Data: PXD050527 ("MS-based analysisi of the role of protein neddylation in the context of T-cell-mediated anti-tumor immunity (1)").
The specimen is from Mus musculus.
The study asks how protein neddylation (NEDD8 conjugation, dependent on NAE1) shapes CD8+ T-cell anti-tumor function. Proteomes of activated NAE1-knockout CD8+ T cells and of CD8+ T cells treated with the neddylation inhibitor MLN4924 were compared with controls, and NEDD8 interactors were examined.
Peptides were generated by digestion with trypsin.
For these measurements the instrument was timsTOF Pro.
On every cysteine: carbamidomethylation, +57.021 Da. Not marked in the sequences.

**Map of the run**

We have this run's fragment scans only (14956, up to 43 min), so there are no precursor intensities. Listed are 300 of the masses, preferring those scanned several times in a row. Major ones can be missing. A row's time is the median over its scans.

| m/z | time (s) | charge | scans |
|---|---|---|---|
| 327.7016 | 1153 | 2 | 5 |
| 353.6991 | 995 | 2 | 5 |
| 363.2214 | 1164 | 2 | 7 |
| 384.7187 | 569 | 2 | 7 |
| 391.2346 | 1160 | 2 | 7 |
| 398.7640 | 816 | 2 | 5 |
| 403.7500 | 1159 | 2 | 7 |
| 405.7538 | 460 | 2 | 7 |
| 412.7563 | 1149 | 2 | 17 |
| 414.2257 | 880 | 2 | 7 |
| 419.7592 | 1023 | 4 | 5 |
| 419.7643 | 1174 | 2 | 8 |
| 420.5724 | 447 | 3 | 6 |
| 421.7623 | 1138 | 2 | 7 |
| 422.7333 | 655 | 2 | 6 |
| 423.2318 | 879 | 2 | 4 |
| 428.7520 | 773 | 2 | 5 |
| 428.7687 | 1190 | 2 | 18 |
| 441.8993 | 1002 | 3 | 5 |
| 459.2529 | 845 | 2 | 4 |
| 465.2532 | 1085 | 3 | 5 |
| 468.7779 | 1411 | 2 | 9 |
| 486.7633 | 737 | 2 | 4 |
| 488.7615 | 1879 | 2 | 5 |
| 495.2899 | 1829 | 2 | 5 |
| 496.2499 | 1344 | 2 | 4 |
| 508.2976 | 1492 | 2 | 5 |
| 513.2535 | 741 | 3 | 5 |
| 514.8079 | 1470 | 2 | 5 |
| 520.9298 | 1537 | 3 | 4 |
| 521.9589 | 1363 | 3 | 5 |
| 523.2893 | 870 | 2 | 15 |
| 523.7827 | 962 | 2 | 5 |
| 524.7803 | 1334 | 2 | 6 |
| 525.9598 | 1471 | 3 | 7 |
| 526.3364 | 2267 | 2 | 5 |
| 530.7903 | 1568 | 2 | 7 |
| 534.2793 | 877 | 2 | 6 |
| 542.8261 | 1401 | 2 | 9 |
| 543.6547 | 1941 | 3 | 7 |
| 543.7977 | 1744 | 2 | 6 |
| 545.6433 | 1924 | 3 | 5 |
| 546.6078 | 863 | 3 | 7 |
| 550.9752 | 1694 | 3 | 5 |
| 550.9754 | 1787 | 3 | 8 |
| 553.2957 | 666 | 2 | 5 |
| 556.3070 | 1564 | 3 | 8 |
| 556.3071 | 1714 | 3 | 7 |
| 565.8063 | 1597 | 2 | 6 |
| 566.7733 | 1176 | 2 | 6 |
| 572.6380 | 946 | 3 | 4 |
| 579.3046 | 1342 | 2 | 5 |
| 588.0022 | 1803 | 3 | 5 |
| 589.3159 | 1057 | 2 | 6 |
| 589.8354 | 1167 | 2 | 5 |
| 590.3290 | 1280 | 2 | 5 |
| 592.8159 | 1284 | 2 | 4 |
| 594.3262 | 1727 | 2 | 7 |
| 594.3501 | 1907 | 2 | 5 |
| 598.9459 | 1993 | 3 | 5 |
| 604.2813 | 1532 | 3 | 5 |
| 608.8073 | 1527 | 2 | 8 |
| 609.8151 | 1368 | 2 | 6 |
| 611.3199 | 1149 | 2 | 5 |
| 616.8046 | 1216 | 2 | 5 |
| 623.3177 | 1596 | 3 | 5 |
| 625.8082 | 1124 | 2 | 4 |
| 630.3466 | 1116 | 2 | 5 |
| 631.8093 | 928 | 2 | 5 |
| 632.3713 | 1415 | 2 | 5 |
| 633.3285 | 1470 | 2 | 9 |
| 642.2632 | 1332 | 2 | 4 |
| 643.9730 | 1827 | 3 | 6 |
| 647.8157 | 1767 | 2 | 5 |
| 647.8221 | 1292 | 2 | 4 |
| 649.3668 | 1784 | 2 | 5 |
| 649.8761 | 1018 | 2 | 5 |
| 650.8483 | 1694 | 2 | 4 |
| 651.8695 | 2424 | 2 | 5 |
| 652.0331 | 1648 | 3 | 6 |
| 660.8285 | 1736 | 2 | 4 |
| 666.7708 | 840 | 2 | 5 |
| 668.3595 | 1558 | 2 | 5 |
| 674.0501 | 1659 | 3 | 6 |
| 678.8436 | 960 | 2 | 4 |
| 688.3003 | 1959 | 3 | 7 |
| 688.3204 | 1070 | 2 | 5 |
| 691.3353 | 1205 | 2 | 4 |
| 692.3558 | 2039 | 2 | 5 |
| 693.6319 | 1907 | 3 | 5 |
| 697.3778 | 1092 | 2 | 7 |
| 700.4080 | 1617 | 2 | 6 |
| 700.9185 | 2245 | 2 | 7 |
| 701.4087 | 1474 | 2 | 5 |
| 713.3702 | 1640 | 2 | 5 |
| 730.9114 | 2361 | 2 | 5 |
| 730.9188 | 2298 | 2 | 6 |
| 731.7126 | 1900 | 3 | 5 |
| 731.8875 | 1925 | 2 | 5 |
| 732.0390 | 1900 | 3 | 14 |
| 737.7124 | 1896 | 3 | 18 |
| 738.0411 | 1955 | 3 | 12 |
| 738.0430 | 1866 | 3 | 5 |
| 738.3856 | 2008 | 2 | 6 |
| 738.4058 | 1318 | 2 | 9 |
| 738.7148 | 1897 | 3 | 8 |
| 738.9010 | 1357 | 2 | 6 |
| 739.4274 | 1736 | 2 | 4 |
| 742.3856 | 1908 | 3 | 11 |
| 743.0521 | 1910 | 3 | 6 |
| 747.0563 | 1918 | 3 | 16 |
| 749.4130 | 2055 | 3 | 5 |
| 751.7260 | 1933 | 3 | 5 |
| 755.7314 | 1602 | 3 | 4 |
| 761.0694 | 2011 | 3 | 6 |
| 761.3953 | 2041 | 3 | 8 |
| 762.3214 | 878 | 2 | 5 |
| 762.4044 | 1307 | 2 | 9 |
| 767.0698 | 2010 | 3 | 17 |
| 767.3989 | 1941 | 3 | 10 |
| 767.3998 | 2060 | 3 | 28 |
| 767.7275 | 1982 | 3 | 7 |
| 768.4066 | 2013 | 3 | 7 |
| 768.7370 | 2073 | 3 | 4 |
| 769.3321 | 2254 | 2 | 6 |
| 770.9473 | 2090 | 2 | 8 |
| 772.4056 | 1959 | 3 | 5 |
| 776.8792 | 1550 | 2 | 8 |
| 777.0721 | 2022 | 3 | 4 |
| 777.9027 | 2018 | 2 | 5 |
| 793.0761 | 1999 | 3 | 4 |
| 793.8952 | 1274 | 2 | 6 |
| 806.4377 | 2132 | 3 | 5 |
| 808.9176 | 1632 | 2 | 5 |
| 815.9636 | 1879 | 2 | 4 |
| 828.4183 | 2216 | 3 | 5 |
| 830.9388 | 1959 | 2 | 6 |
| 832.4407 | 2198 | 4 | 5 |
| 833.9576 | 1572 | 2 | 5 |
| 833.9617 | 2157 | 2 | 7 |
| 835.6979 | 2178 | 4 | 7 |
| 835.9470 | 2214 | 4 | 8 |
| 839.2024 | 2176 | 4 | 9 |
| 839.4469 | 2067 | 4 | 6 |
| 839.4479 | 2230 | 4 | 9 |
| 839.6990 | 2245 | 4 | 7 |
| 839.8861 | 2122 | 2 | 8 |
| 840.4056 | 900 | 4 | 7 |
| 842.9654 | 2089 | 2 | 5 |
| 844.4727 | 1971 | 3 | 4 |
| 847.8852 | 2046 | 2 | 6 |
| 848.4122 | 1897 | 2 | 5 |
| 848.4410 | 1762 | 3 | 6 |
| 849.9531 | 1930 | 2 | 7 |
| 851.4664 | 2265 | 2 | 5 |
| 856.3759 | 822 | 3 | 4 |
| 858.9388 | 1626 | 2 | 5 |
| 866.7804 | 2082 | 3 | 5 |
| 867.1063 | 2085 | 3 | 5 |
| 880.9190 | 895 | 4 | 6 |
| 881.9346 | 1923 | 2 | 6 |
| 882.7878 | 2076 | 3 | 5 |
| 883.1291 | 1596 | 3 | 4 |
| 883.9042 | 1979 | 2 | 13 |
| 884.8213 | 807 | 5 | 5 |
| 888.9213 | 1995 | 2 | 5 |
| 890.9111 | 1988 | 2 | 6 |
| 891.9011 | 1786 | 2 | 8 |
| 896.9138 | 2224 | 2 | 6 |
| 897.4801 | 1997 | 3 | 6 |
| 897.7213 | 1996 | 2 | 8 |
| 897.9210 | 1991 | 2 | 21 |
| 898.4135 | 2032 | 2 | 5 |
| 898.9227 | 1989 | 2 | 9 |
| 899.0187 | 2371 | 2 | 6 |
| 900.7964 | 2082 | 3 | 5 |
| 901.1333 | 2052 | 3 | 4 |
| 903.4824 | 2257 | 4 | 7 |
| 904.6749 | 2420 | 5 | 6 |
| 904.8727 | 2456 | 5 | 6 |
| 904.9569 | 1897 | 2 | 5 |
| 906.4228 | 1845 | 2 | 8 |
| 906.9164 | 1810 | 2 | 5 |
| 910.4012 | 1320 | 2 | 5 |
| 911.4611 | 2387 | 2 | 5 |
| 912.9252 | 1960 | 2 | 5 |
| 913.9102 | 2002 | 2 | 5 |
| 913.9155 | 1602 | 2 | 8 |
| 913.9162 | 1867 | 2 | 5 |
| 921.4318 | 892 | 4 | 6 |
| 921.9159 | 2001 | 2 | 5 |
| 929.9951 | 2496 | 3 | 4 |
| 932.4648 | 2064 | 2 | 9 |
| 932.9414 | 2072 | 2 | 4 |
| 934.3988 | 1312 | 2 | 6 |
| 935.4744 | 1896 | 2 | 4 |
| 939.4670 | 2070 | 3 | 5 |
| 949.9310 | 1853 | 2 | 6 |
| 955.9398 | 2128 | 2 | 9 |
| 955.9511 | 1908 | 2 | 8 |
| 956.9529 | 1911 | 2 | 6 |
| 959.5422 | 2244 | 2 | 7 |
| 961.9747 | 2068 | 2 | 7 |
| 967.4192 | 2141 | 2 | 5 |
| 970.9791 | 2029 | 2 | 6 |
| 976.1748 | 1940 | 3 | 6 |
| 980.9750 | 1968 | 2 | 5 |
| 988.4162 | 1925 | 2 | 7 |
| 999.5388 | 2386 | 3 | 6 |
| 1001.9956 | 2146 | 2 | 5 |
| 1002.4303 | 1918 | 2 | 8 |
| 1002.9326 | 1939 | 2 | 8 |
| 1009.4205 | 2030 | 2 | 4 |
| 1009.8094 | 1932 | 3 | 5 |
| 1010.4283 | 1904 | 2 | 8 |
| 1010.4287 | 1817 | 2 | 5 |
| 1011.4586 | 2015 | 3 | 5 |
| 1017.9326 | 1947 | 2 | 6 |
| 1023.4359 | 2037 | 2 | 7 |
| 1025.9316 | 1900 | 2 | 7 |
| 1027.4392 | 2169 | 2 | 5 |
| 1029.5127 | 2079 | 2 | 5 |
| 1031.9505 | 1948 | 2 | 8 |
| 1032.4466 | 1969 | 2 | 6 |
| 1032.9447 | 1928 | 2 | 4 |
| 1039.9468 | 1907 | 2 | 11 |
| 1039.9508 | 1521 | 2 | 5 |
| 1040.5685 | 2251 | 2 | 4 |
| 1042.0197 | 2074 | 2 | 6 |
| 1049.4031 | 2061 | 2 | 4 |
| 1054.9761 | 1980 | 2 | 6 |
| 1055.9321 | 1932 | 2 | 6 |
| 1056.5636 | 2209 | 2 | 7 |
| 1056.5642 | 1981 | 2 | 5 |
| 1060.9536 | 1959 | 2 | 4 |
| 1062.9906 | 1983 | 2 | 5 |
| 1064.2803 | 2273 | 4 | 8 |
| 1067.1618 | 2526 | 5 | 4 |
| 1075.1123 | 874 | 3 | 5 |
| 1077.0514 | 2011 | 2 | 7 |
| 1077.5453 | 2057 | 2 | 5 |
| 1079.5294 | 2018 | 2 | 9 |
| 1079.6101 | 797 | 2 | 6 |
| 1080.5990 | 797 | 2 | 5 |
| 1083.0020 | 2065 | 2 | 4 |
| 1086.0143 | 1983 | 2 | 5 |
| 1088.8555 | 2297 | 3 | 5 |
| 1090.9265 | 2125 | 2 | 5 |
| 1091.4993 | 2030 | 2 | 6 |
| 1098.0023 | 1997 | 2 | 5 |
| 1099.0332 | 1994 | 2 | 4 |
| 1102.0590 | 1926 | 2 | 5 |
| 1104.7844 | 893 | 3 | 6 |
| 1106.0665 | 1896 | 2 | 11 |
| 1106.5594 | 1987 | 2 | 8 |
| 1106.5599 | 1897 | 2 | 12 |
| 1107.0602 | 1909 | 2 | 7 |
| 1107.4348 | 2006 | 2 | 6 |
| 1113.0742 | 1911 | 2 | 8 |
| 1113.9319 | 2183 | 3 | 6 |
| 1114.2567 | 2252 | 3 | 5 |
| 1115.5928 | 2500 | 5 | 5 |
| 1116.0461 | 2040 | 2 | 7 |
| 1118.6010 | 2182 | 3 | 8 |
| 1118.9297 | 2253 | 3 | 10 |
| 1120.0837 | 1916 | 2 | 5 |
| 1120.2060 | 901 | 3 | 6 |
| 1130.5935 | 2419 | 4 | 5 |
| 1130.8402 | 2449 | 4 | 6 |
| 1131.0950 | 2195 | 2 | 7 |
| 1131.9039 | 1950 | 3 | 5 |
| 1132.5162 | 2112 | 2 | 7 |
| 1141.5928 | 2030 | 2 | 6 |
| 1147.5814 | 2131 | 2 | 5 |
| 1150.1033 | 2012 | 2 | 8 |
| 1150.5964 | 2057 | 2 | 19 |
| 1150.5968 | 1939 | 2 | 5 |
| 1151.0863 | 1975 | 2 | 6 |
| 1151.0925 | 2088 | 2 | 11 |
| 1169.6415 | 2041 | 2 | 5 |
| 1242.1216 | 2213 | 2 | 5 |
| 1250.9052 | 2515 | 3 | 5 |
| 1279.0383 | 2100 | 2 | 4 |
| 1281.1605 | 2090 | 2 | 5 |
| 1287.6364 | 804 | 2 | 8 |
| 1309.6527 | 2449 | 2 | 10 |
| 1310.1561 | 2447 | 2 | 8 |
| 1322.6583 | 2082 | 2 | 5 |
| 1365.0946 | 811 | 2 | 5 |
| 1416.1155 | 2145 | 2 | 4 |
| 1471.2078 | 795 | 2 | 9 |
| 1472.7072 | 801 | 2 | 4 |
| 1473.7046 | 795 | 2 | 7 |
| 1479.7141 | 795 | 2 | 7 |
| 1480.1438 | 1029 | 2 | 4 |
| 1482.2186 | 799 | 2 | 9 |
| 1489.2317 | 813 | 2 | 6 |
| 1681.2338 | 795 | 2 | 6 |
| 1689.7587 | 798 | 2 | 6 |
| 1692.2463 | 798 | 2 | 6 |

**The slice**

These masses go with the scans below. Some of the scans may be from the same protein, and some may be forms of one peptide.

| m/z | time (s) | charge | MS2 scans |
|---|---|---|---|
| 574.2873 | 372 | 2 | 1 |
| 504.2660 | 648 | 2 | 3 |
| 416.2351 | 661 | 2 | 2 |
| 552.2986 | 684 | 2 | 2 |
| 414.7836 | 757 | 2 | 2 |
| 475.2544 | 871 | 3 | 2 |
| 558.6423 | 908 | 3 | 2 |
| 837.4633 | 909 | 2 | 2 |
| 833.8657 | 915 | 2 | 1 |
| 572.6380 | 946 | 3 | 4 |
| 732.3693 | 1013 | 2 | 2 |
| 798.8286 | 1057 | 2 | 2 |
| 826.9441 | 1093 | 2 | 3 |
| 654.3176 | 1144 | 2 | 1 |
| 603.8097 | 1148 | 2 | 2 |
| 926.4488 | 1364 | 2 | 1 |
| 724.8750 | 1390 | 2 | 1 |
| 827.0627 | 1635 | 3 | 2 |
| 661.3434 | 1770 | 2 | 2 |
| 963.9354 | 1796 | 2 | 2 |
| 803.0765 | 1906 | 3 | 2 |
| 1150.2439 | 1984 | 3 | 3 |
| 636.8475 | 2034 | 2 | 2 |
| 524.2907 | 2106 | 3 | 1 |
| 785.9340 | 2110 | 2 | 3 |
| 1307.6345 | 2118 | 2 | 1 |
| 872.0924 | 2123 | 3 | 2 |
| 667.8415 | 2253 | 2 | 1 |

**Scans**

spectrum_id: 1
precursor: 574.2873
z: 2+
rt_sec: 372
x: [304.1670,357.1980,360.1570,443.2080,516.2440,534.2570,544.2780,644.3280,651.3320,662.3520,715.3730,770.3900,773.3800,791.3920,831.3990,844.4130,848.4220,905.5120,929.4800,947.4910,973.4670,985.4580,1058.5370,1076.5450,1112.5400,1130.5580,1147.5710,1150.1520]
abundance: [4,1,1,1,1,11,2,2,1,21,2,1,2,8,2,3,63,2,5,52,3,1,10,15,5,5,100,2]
Marked peaks: y2 +ER = 304.1670, y4 +TE = 534.2570, y5 +K = 662.3520, y6 +E = 791.3920, y7 +G = 848.4220, y8 +V = 947.4910, y9 +E = 1076.5450, b7 = 715.3730, b8 +E = 844.4130, b9 +E = 973.4670, y4-18 = 516.2440, y6-18 = 773.3800, y7-17 = 831.3990, y8-18 = 929.4800, y9-18 = 1058.5370, prec = 1147.5710
Suggested sequence: AEVGEKTEER (confidence 99%)

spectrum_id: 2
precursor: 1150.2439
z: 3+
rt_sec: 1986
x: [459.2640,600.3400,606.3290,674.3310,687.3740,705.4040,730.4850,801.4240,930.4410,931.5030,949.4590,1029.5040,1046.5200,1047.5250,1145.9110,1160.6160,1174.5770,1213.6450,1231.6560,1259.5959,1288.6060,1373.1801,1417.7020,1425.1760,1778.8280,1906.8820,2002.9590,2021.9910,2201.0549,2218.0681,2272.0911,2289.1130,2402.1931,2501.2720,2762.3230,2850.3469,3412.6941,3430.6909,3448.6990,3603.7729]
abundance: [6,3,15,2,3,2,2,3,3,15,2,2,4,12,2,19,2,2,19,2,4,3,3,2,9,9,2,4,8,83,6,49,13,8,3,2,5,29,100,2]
Marked peaks: y4 = 459.2640, y5 +F = 606.3290, y6 +V = 705.4040, y8 +PE = 931.5030, y9 +D = 1046.5200, y10 +Q = 1174.5770, y11 +N = 1288.6060, y15 = 1778.8280, y16 +Q = 1906.8820, y19 +PTL = 2218.0681, y20 +A = 2289.1130, y21 +L = 2402.1931, y22 +V = 2501.2720, y24 +NM[Oxidation] = 2762.3230, y25(2+) +S = 1425.1760, b7 = 600.3400, b8 +S = 687.3740, b9 +N = 801.4240, b11 +M[Oxidation]V = 1047.5250, b12 +L = 1160.6160, b13 +A = 1231.6560, y17-17 = 2002.9590, y19-17 = 2201.0549, y20-17 = 2272.0911, y24-17(2+) = 1373.1801, b10-18 = 930.4410, b11-18 = 1029.5040, b13-18 = 1213.6450, prec = 3448.6990
Suggested sequence: AAVSASLSNM[Oxidation]VLAPTLQSM[Oxidation]QQNQDPEVFSQPK (confidence 99%)

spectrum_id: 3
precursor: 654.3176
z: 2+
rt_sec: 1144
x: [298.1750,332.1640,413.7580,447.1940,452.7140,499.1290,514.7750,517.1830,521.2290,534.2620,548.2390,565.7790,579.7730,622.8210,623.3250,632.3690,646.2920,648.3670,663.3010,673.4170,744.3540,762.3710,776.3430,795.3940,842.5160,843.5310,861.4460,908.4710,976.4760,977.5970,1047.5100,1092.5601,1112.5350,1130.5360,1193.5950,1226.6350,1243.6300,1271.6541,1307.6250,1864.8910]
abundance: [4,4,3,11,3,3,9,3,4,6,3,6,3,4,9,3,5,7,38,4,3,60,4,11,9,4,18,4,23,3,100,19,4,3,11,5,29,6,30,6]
Marked peaks: y4 = 534.2620, y5 +E = 663.3010, y6 +V = 762.3710, y7 +V = 861.4460, y8 +D = 976.4760, y9 +A = 1047.5100, b3 +LM[Oxidation]A = 332.1640, b4 +D = 447.1940, y6-18 = 744.3540, prec = 1307.6250
Suggested sequence: LM[Oxidation]ADVVEEETR (confidence 99%)

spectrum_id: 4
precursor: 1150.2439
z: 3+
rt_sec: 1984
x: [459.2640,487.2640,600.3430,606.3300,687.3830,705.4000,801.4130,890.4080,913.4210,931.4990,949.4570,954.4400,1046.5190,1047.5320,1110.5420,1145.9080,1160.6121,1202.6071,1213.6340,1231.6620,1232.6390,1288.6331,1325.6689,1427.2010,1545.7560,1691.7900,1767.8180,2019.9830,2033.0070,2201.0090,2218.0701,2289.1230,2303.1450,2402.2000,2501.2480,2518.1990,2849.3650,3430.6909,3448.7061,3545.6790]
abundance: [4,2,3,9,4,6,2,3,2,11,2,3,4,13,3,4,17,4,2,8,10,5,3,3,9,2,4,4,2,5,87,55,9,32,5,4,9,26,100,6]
Same precursor as scan 2 and at about the same time. The peaks in common include that scan's y6, y8, y9, y11, y19, y20, y21 and y22.
Marked peaks: y4 = 459.2640, y5 +F = 606.3300, y6 +V = 705.4000, y8 +PE = 931.4990, y9 +D = 1046.5190, y11 +NQ = 1288.6331, y14 +M[Oxidation]QQ = 1691.7900, y17 +LQS = 2019.9830, y19 +PT = 2218.0701, y20 +A = 2289.1230, y21 +L = 2402.2000, y22 +V = 2501.2480, y25 +SNM[Oxidation] = 2849.3650, b6 = 487.2640, b7 +L = 600.3430, b9 +SN = 801.4130, b11 +M[Oxidation]V = 1047.5320, b12 +L = 1160.6121, b13 +A = 1231.6620, b20 = 2033.0070, b24 = 2518.1990, y6-18 = 687.3830, y19-17 = 2201.0090, b13-18 = 1213.6340, prec = 3448.7061
Suggested sequence: AAVSASLSNM[Oxidation]VLAPTLQSM[Oxidation]QQNQDPEVFSQPK (confidence 90%)

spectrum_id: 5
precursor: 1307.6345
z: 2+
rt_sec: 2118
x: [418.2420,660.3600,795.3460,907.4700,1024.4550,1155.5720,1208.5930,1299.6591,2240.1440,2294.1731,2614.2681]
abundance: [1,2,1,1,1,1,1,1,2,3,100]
Marked peaks: y6 = 660.3600, b8 = 795.3460, b11 +SAA = 1024.4550
Suggested sequence: GTM[Oxidation]APSFSSAAGQLATPESFIEPSSK (confidence 60%)

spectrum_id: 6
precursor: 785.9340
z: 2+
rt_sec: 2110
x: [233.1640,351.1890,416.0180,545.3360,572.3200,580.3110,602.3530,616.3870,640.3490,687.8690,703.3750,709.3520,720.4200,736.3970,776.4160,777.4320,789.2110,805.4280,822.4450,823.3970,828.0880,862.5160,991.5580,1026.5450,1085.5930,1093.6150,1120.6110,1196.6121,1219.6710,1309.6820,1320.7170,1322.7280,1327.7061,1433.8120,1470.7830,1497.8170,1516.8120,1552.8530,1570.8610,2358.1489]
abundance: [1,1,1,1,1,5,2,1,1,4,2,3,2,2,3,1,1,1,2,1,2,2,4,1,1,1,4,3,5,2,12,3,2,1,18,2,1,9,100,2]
Marked peaks: y5 = 545.3360, y6 +G = 602.3530, y8 +LF = 862.5160, y9 +E = 991.5580, y10 +E = 1120.6110, y11 +V = 1219.6710, y12 +T = 1320.7170, y13 +L = 1433.8120, b5 = 580.3110, b6 +E = 709.3520, b7 +L = 822.4450, b9 +FG = 1026.5450, b12 +TSL = 1327.7061, b11-18 = 1196.6121, b12-18 = 1309.6820, prec-17(2+) = 777.4320, prec = 1570.8610
Suggested sequence: HLTVEELFGTSLPK (confidence 99%)

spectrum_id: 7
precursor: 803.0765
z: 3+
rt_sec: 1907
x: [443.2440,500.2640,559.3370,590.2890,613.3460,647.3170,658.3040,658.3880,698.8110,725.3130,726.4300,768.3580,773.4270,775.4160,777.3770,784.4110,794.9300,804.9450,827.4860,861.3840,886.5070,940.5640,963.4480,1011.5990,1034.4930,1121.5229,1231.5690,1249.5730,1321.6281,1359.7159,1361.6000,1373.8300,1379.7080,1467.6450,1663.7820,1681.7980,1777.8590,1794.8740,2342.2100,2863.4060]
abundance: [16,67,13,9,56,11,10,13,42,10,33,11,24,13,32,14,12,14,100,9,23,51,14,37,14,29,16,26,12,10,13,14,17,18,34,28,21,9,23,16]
Marked peaks: y4 = 443.2440, y5 +G = 500.2640, y6 +L = 613.3460, y7 +L = 726.4300, y8 +T = 827.4860, y9 +L = 940.5640, y10 +A = 1011.5990, b5 = 647.3170, b8 +GVC = 963.4480, b9 +A = 1034.4930, b10 +S = 1121.5229, b11 +Q = 1249.5730, b12(2+) +M[Oxidation] = 698.8110, b13 +A = 1467.6450, b15 +LT = 1681.7980, b16 +L = 1794.8740, b11-18 = 1231.5690, b13-18(2+) = 725.3130, b15-18 = 1663.7820, b16-17 = 1777.8590
Suggested sequence: RLEM[Oxidation]TGVCASQM[Oxidation]ALTLLGGPNR (confidence 99%)

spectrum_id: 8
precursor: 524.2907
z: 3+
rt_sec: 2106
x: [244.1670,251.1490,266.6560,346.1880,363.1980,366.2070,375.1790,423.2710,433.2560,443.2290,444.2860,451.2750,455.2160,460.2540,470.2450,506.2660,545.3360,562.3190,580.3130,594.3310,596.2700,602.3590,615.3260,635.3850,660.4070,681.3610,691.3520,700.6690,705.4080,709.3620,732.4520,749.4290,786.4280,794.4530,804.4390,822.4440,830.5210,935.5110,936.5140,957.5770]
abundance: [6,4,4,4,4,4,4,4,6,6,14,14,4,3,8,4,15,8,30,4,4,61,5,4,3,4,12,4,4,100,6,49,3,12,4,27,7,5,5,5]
Same neutral mass as scan 6, in a different charge state and at about the same time. Recurring here: scan 6's b5, b6, b7, y5 and y6.
Marked peaks: y2 +PK = 244.1670, y4 +SL = 444.2860, y5 +T = 545.3360, y6 +G = 602.3590, y7 +F = 749.4290, b2 +HL = 251.1490, b4 +TV = 451.2750, b5 +E = 580.3130, b6 +E = 709.3620, b7 +L = 822.4440, y7-18(2+) = 366.2070, b4-18 = 433.2560, b6-18 = 691.3520, b7-18 = 804.4390, a6 = 681.3610, a7 = 794.4530
Suggested sequence: HLTVEELFGTSLPK (confidence 99%)

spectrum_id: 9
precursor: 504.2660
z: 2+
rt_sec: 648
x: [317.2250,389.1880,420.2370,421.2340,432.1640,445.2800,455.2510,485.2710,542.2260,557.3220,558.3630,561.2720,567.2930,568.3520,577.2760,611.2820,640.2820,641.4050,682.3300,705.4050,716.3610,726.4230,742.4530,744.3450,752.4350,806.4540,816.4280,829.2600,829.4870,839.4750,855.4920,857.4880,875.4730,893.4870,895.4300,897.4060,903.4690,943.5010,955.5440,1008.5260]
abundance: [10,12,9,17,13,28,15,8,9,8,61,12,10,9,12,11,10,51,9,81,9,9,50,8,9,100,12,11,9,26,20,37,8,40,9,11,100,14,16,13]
Marked peaks: y3 +AVK = 317.2250, y4 +Q = 445.2800, y5 +I = 558.3630, y6 +M[Oxidation] = 705.4050, y7 +T = 806.4540, y8 +S = 893.4870, y6-64 = 641.4050, y7-64 = 742.4530, y8-64 = 829.4870, y8-18 = 875.4730, b4-18 = 432.1640, b7-18 = 744.3450, int M[Oxidation]IQ = 389.1880
Suggested sequence: NSTM[Oxidation]IQAVK (confidence 99%)

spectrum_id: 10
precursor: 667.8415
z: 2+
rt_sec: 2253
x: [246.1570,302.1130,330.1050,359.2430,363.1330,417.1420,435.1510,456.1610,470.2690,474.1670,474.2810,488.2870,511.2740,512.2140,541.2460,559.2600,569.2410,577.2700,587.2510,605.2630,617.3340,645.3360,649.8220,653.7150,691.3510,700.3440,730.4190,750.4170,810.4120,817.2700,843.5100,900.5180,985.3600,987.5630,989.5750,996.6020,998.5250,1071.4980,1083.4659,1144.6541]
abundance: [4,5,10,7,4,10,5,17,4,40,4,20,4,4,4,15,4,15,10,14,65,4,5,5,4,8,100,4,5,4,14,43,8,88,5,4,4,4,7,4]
Marked peaks: y2 +AR = 246.1570, y3 +L = 359.2430, y4 +E = 488.2870, y5 +E = 617.3340, y6 +L = 730.4190, y7 +L = 843.5100, y8 +G = 900.5180, y9 +S = 987.5630, b3 +EW[Dioxidation]S = 435.1510, b5 +GL = 605.2630, y4-18 = 470.2690, b2-18 = 330.1050, b3-18 = 417.1420, b4-18 = 474.1670, b5-18 = 587.2510, b6-18 = 700.3440, b9-18 = 1071.4980, a5 = 577.2700, int W[Dioxidation]SG = 363.1330
Suggested sequence: EW[Dioxidation]SGLLEELAR (confidence 90%)

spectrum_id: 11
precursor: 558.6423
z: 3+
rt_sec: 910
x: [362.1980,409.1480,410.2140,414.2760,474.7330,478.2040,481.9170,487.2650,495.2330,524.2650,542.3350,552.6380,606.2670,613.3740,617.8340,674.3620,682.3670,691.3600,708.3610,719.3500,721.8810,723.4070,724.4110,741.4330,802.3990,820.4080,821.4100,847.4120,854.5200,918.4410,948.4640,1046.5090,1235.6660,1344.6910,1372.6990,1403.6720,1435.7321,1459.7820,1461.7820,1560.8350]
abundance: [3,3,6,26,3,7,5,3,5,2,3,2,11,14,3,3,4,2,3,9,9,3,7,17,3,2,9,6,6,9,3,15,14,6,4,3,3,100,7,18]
Marked peaks: y4 = 414.2760, y5 +Q = 542.3350, y6 +A = 613.3740, y7 +Q = 741.4330, y8 +I = 854.5200, y11(2+) +HDQ = 617.8340, y13 +PQ = 1459.7820, y13(3+) = 487.2650, y14 +T = 1560.8350, b7 = 820.4080, y7-17 = 724.4110, y13-17(2+) = 721.8810, b7-18 = 802.3990, prec-18(3+) = 552.6380, int PQHDQ = 606.2670
Suggested sequence: LTPQHDQIQAQPLGK (confidence 99%)

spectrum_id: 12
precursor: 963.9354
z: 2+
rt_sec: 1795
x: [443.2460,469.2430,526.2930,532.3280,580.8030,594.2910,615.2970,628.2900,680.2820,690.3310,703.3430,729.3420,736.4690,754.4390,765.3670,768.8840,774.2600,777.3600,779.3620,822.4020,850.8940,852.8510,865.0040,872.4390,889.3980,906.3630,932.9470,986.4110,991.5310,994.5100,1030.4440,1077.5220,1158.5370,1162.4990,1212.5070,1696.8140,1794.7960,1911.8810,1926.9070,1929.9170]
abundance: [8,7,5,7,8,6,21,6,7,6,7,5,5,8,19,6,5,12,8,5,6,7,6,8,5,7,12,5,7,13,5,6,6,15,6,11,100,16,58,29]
Marked peaks: y17-18(2+) = 889.3980
Suggested sequence: MAGAGGGN[Deamidated]DIQWCFSQVK (confidence 40%); else MAGAGGGNDIQ[Deamidated]WCFSQVK (confidence 10%); else MAGAGGGNDIQWCFSQ[Deamidated]VK (confidence 5%)

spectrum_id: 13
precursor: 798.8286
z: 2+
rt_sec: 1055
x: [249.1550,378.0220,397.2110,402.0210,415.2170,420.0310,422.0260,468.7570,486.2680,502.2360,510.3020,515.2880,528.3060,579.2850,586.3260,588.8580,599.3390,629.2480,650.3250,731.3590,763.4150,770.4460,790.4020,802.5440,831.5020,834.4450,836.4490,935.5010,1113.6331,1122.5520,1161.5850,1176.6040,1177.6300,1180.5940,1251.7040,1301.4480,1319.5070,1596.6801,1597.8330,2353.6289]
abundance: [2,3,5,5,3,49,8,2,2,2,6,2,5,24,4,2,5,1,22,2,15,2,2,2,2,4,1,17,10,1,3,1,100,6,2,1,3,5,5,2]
Marked peaks: none made
Suggested sequence: no confident match

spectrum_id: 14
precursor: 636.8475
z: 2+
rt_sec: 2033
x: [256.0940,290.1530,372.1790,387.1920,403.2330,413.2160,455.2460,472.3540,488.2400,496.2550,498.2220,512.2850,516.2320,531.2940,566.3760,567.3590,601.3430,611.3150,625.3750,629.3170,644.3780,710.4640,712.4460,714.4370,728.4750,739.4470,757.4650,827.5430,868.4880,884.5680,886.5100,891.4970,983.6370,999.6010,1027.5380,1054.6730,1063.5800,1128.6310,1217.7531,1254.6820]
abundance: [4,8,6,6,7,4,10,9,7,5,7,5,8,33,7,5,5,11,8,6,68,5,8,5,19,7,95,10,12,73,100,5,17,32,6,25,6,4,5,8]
Marked peaks: y3 +EVR = 403.2330, y4 +Q = 531.2940, y5 +L = 644.3780, y6 +L = 757.4650, y7 +E = 886.5100, y8 +L = 999.6010, y9 +E = 1128.6310, b4 = 387.1920, b5 +E = 516.2320, b6 +L = 629.3170, y6-18 = 739.4470, y7-18 = 868.4880, b3-18 = 256.0940, b5-18 = 498.2220, b6-18 = 611.3150, a5 = 488.2400, int ELE = 372.1790
Suggested sequence: GSELELLQEVR (confidence 99%)
Apparently also in the isolation window: AFAVGVQQVLLK (2+), giving b3 = 290.1530, y4 = 472.3540, y6 = 728.4750, y7 = 827.5430, y8 = 884.5680, y9 = 983.6370, y10 = 1054.6730

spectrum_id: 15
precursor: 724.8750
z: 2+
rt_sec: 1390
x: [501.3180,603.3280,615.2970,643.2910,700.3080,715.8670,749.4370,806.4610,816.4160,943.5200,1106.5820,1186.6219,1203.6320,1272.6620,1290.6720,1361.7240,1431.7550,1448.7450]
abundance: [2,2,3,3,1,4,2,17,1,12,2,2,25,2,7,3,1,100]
Marked peaks: y4 = 501.3180, y6 +FT = 749.4370, y7 +G = 806.4610, y8 +H = 943.5200, y9 +Y = 1106.5820, y10 +P = 1203.6320, y11 +S = 1290.6720, b6 = 643.2910, b7 +G = 700.3080, y10-17 = 1186.6219, y11-18 = 1272.6620, a6 = 615.2970, prec-18(2+) = 715.8670, prec = 1448.7450
Suggested sequence: SASPYHGFTIVNR (confidence 99%)

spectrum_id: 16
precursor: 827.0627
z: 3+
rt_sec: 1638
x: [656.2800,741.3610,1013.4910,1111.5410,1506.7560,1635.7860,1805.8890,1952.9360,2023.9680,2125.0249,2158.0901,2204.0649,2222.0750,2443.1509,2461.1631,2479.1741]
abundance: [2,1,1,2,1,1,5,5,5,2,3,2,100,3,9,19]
Marked peaks: y14 = 1506.7560, y15 +E = 1635.7860, y17 +GL = 1805.8890, y18 +M[Oxidation] = 1952.9360, y19 +A = 2023.9680, y20 +T = 2125.0249, y21 +P = 2222.0750, y21(2+) = 1111.5410, y21(3+) = 741.3610, y21-18 = 2204.0649, b6-18 = 656.2800, prec = 2479.1741
Suggested sequence: EQPTAM[Oxidation]GLESEDTDKLLGDASQK (confidence 90%)

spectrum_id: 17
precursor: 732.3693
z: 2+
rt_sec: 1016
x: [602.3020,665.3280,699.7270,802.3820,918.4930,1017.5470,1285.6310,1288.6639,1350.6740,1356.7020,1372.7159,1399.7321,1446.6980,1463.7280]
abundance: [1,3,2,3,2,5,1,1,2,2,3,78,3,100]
Marked peaks: y8 = 1017.5470, y10(2+) +AD = 602.3020, y6-17 = 802.3820
Suggested sequence: LM[Oxidation]ADVVEEETRR (confidence 60%)

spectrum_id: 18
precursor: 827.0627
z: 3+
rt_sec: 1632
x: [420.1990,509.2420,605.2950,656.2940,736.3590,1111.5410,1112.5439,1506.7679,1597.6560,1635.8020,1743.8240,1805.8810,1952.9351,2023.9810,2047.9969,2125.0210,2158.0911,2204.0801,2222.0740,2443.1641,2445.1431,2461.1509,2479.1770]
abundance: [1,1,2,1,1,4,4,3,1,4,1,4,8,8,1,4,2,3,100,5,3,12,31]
The same precursor as scan 16 and at about the same time. The peaks in common include scan 16's y15, y18, y19, y20, y21 and y21(2+).
Marked peaks: y6 = 605.2950, y15 = 1635.8020, y18 +M[Oxidation]GL = 1952.9351, y19 +A = 2023.9810, y20 +T = 2125.0210, y21 +P = 2222.0740, y21(2+) = 1111.5410, y21-18 = 2204.0801, b5-18 = 509.2420, prec = 2479.1770
Suggested sequence: EQPTAM[Oxidation]GLESEDTDKLLGDASQK (confidence 90%)

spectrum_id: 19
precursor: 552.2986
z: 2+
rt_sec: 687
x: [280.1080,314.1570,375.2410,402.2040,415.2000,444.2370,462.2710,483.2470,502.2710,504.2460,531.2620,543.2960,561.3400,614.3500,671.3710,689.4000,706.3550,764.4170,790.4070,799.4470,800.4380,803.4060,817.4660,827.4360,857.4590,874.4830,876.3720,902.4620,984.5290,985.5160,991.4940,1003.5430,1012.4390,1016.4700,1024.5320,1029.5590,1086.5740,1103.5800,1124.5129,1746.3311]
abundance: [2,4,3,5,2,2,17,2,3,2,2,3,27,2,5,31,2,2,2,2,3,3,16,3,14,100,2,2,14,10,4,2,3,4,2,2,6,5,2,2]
Marked peaks: y3 +SLR = 375.2410, y4 +S = 462.2710, y5 +V = 561.3400, y6 +Q = 689.4000, y7 +Q = 817.4660, y8 +G = 874.4830, b4 = 415.2000, y7-18 = 799.4470, y7-17 = 800.4380, y8-17 = 857.4590, y9-18 = 984.5290, y9-17 = 985.5160, prec-18(2+) = 543.2960, int QVSS = 402.2040
Suggested sequence: TQGQQVSSLR (confidence 99%)

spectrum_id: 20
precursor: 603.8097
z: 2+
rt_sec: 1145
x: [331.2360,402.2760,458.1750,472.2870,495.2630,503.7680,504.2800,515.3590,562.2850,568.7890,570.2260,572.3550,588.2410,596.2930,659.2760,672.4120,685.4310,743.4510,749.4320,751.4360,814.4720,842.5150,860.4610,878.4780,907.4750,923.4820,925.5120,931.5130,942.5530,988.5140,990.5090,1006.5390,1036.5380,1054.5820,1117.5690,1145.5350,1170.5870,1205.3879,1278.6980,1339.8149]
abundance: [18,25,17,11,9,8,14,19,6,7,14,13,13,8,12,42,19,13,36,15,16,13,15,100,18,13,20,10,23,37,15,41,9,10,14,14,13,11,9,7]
Marked peaks: y3 +ALK = 331.2360, y4 +A = 402.2760, y5 +L = 515.3590, y7 +M[Oxidation]S = 749.4320, y8 +E = 878.4780, y9 +Q = 1006.5390, y9(2+) = 503.7680, y7-64 = 685.4310, y8-64 = 814.4720, y8-18 = 860.4610, y9-18 = 988.5140, y9-17(2+) = 495.2630, y10-18 = 1117.5690
Suggested sequence: AEQEM[Oxidation]SLAALK (confidence 99%)

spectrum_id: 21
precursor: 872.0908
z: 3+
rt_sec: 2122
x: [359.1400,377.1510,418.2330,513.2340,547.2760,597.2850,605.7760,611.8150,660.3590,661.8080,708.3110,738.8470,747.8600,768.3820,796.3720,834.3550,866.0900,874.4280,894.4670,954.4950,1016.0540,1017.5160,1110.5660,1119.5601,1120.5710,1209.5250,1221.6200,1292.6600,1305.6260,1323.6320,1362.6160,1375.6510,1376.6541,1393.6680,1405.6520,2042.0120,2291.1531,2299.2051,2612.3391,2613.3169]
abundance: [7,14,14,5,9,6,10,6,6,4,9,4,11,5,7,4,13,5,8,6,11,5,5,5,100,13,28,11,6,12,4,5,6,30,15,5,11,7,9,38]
Marked peaks: y4 = 418.2330, y5 +E = 547.2760, y6 +I = 660.3590, y8 +SF = 894.4670, y10 +PE = 1120.5710, y11 +T = 1221.6200, y12 +A = 1292.6600, y22(2+) = 1119.5601, b4 = 377.1510, b7 +PSF = 708.3110, b13 = 1209.5250, b15 +LA = 1393.6680, y22-18(2+) = 1110.5660, y23-18 = 2291.1531, b4-18 = 359.1400, b15-18 = 1375.6510, b15-17 = 1376.6541, prec-18(3+) = 866.0900
Suggested sequence: GTM[Oxidation]APSFSSAAGQLATPESFIEPSSK (confidence 90%)

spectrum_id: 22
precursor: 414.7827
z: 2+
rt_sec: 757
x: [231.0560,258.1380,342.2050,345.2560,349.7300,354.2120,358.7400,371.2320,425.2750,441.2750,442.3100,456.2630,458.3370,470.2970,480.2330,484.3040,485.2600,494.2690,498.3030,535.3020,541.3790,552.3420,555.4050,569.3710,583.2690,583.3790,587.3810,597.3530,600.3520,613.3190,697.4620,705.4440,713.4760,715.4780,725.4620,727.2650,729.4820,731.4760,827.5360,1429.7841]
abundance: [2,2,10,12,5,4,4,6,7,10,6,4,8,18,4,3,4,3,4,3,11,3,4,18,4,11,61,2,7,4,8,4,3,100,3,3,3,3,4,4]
Marked peaks: y3 +VVK = 345.2560, y4 +L = 458.3370, y5 +E = 587.3810, y6 +K = 715.4780, b3 +IKE = 371.2320, y5-18 = 569.3710, y6-18 = 697.4620, y6-17(2+) = 349.7300, int ELV = 342.2050, int ELVV = 441.2750
Suggested sequence: IKELVVK (confidence 99%)

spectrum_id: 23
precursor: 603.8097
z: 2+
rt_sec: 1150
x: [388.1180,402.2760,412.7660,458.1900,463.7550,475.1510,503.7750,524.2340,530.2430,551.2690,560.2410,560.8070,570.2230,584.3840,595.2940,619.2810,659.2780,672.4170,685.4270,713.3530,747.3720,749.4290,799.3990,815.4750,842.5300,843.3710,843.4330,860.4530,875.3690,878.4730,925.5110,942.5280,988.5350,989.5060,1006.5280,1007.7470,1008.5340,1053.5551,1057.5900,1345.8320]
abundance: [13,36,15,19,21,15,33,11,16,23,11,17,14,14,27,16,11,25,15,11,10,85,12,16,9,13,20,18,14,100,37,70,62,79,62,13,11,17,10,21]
The same precursor as scan 20 and at about the same time. The peaks in common include scan 20's y4, y7, y8, y9 and y9(2+).
Marked peaks: y4 = 402.2760, y7 +M[Oxidation]SL = 749.4290, y8 +E = 878.4730, y9 +Q = 1006.5280, y9(2+) = 503.7750, b4 = 458.1900, y6-18 = 584.3840, y7-64 = 685.4270, y8-18 = 860.4530, y9-64 = 942.5280, y9-18 = 988.5350, y9-17 = 989.5060, prec-17(2+) = 595.2940
Suggested sequence: AEQEM[Oxidation]SLAALK (confidence 90%)

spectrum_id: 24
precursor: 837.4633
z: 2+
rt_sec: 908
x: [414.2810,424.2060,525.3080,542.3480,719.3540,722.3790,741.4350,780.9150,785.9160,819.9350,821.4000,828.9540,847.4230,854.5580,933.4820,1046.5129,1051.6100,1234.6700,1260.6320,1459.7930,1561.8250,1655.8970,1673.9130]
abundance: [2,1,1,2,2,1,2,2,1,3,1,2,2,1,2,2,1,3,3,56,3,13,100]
The same neutral mass as scan 11, at another charge and at about the same time. Shared peaks include scan 11's y4, y7 and y13.
Marked peaks: y4 = 414.2810, y7 +QAQ = 741.4350, y11 = 1234.6700, y13 +PQ = 1459.7930, y14(2+) +T = 780.9150, b8 = 933.4820, b11 +QAQ = 1260.6320, y5-17 = 525.3080, prec-17(2+) = 828.9540, prec = 1673.9130, int PQHDQI = 719.3540
Suggested sequence: LTPQHDQIQAQPLGK (confidence 90%)

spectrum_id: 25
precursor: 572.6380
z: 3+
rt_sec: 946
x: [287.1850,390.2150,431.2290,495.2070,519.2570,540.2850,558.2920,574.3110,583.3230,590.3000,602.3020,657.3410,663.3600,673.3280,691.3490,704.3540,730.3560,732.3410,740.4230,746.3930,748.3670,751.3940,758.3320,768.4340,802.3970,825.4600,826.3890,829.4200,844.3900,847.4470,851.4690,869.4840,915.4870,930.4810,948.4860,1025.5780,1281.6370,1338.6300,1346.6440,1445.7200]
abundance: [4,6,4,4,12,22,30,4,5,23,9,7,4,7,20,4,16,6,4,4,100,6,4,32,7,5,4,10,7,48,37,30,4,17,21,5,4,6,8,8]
Marked peaks: y3 +SQR = 390.2150, y4 +E = 519.2570, y5 +A = 590.3000, y6 +T = 691.3490, y7 +G = 748.3670, y8 +V = 847.4470, y9 +T = 948.4860, b6 = 558.2920, b8 +PL = 768.4340, b9 +T = 869.4840, b11 +VG = 1025.5780, y6-18 = 673.3280, y7-18 = 730.3560, y8-18 = 829.4200, y9-18 = 930.4810, b6-18 = 540.2850, b9-18 = 851.4690
Suggested sequence: KASSPSPLTVGTAESQR (confidence 99%)

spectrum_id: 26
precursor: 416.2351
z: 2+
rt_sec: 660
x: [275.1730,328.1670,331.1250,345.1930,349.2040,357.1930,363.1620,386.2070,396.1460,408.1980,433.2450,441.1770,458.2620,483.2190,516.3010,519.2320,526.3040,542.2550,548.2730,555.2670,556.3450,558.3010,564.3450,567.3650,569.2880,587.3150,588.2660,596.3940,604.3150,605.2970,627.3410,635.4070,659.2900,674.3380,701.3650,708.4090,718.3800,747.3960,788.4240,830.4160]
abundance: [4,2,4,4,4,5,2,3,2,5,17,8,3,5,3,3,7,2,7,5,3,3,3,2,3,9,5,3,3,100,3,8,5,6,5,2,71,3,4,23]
Marked peaks: y2 +QK = 275.1730, y4 +AS = 433.2450, y5 +D = 548.2730, y6 +G = 605.2970, y7 +L = 718.3800, y6-17 = 588.2660
Suggested sequence: LLGDASQK (confidence 99%)

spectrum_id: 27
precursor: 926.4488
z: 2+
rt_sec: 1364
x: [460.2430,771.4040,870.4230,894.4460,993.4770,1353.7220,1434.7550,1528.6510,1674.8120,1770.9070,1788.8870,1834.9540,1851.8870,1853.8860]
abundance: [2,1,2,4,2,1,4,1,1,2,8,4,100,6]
Marked peaks: y8 = 993.4770, y12 = 1528.6510
Suggested sequence: LPLM[Oxidation]ECVQM[Oxidation]TQDVQK (confidence 60%)

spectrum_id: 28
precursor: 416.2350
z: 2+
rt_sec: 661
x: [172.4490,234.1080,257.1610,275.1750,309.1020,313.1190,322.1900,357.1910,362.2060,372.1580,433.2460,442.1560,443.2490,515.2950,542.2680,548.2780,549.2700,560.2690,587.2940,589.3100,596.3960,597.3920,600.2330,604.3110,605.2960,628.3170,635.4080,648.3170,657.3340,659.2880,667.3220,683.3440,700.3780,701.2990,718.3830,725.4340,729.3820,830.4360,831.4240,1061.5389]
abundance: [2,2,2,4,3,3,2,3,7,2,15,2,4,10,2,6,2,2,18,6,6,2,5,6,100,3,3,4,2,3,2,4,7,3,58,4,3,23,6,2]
Same precursor as scan 26 and at about the same time. The peaks in common include that scan's y2, y4, y5, y6 and y7.
Marked peaks: y2 +QK = 275.1750, y3 +S = 362.2060, y4 +A = 433.2460, y5 +D = 548.2780, y6 +G = 605.2960, y7 +L = 718.3830, y7-18 = 700.3780
Suggested sequence: LLGDASQK (confidence 99%)

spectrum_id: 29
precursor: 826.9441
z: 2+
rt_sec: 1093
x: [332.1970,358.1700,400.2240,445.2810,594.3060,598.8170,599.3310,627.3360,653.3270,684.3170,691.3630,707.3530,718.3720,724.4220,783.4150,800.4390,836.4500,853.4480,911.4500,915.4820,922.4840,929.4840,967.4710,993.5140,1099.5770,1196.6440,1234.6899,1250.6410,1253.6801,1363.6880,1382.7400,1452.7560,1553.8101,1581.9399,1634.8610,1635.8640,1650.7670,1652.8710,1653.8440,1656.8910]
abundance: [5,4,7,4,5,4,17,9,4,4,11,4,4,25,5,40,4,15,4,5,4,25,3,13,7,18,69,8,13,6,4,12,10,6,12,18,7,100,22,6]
Marked peaks: y3 +ANK = 332.1970, y4 +I = 445.2810, y8 = 800.4390, y9 +E = 929.4840, y11 +GL = 1099.5770, y12 +P = 1196.6440, y12(2+) = 598.8170, y13 +G = 1253.6801, y13(2+) = 627.3360, y14(2+) +Q = 691.3630, y15 +A = 1452.7560, y16 +T = 1553.8101, b4 = 400.2240, b9 = 853.4480, y6-17 = 599.3310, y8-17 = 783.4150, y9-18 = 911.4500, y14-18 = 1363.6880, y15-17(2+) = 718.3720, b7-17 = 594.3060, prec = 1652.8710
Suggested sequence: VTAQGPGLEPSGNIANK (confidence 99%)

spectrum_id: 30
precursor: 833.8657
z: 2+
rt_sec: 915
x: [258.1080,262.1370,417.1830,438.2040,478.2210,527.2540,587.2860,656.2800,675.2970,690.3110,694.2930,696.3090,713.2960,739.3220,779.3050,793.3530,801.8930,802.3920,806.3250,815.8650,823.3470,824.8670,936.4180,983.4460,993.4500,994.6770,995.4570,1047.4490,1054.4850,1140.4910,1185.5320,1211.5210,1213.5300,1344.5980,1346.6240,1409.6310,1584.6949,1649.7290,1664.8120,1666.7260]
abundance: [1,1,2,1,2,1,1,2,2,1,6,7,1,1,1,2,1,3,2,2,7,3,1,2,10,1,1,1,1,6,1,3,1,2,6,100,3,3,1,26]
Against scan 16, the neutral mass is about 812.45 Da lighter. Shifted by that mass: scan 16's y14 to 694.2930 (y6 here), y15 to 823.3470 (y7 here), y17 to 993.4500 (y9 here), y18 to 1140.4910 (y10 here), y19 to 1211.5210 (y11 here).
Marked peaks: y2 +DK = 262.1370, y4 +DT = 478.2210, y6 +SE = 694.2930, y7 +E = 823.3470, y8 +L = 936.4180, y9 +G = 993.4500, y10 +M[Oxidation] = 1140.4910, y11 +A = 1211.5210, y13 +PT = 1409.6310, b2 +EQ = 258.1080, b5 +PTA = 527.2540, y7-17 = 806.3250, y13-18(2+) = 696.3090, b4-18 = 438.2040, b6-18 = 656.2800, b7-18 = 713.2960, prec-18(2+) = 824.8670, prec = 1666.7260, int PTAM[Oxidation] = 417.1830
Suggested sequence: EQPTAM[Oxidation]GLESEDTDK (confidence 99%)

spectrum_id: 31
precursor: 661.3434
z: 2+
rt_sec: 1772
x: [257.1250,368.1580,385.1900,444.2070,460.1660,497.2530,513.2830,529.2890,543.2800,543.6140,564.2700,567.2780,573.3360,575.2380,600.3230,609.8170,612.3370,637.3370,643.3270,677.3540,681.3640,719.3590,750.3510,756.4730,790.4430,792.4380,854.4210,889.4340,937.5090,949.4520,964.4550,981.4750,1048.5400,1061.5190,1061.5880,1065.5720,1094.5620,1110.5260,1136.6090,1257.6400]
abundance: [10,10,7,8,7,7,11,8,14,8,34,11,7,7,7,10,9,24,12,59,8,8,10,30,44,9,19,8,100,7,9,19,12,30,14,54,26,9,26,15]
Marked peaks: y5 = 564.2700, y6 +L = 677.3540, y7 +L = 790.4430, y8 +F = 937.5090, y9 +Q = 1065.5720, y10 +A = 1136.6090, b3 +NAA = 257.1250, b4 +Q = 385.1900, y9-17 = 1048.5400, b4-17 = 368.1580
Suggested sequence: NAAQFLLSTNDK (confidence 99%)

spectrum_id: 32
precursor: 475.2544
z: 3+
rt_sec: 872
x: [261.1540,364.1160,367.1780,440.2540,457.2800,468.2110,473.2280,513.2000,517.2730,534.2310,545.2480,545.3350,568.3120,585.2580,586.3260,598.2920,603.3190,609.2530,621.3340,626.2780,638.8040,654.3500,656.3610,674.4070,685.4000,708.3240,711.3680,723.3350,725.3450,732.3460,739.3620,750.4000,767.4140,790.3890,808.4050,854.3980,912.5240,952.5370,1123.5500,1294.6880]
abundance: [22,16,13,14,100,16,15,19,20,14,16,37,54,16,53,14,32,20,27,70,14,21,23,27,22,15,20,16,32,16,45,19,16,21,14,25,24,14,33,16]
Marked peaks: y4 = 457.2800, y5 +E = 586.3260, y6 +V = 685.4000, y8 +NL = 912.5240, b5 = 626.2780, b6 +L = 739.3620, y4-17 = 440.2540, y5-18 = 568.3120, b5-17 = 609.2530, a6 = 711.3680
Suggested sequence: LNM[Oxidation]HNLVEPVNK (confidence 99%)

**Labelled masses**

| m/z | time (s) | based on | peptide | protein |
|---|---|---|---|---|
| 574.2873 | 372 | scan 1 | AEVGEKTEER | Tmpo |
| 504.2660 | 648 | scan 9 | NSTM[Oxidation]IQAVK | Dcp1a |
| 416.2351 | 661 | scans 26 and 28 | LLGDASQK | Dcp1a |
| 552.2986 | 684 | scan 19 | TQGQQVSSLR | Edc3 |
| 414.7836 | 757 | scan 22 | IKELVVK | Pfkp |
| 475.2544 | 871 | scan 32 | LNM[Oxidation]HNLVEPVNK | Dcp1a |
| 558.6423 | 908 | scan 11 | LTPQHDQIQAQPLGK | Dcp1a |
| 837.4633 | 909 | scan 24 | LTPQHDQIQAQPLGK | Dcp1a |
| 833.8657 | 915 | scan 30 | EQPTAM[Oxidation]GLESEDTDK | Dcp1a |
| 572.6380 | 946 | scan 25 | KASSPSPLTVGTAESQR | Dcp1a |
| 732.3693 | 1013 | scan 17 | LM[Oxidation]ADVVEEETRR (uncertain) | Dcp1a, if the peptide is right |
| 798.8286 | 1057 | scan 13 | not assigned | - |
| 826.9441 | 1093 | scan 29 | VTAQGPGLEPSGNIANK | Flna |
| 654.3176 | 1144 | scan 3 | LM[Oxidation]ADVVEEETR | Dcp1a |
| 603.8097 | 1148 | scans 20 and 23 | AEQEM[Oxidation]SLAALK | Dcp1a |
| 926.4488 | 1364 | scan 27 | LPLM[Oxidation]ECVQM[Oxidation]TQDVQK (uncertain) | Pfkp, if the peptide is right |
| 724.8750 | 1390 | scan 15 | SASPYHGFTIVNR | Dcp1a |
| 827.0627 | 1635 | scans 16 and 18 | EQPTAM[Oxidation]GLESEDTDKLLGDASQK | Dcp1a |
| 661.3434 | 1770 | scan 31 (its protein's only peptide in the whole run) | NAAQFLLSTNDK | Ppp2r2a (rests on one peptide) |
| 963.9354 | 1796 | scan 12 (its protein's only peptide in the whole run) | MAGAGGGN[Deamidated]DIQWCFSQVK (only a guess) | Ppp2r2a, if the peptide is right (rests on one peptide) |
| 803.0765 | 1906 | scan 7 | RLEM[Oxidation]TGVCASQM[Oxidation]ALTLLGGPNR | Edc3 |
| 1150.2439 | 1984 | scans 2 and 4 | AAVSASLSNM[Oxidation]VLAPTLQSM[Oxidation]QQNQDPEVFSQPK | Dcp1a |
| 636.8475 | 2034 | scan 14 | GSELELLQEVR | Trim21 |
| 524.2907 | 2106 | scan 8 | HLTVEELFGTSLPK | Dcp1a |
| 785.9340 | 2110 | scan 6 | HLTVEELFGTSLPK | Dcp1a |
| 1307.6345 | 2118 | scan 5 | GTM[Oxidation]APSFSSAAGQLATPESFIEPSSK (uncertain) | Dcp1a, if the peptide is right |
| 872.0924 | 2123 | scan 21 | GTM[Oxidation]APSFSSAAGQLATPESFIEPSSK | Dcp1a |
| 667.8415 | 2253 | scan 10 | EW[Dioxidation]SGLLEELAR | Pfkp |

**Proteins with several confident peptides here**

- Scans 2, 3, 4, 6, 8, 9, 11, 15, 16, 18, 20, 21, 23, 24, 25, 26, 28, 30 and 32: 13 peptides of mRNA-decapping enzyme 1A (Dcp1a, Q91YD3). These scans cover residues 27-37, 80-104, 141-151, 236-272, 357-365, 419-459, 465-496 and 540-556 of its 602 residues. Scans 5 and 17 may belong here too.
- Scans 7 and 19: 2 peptides of Enhancer of mRNA-decapping protein 3 (Edc3, Q8K2D3). These scans cover residues 304-325 and 388-397 of its 508 residues.
- Scans 10 and 22: 2 peptides of ATP-dependent 6-phosphofructokinase, platelet type (Pfkp, Q9WUA3). These scans cover residues 139-149 and 287-293 of its 784 residues. Scan 27 may belong here too.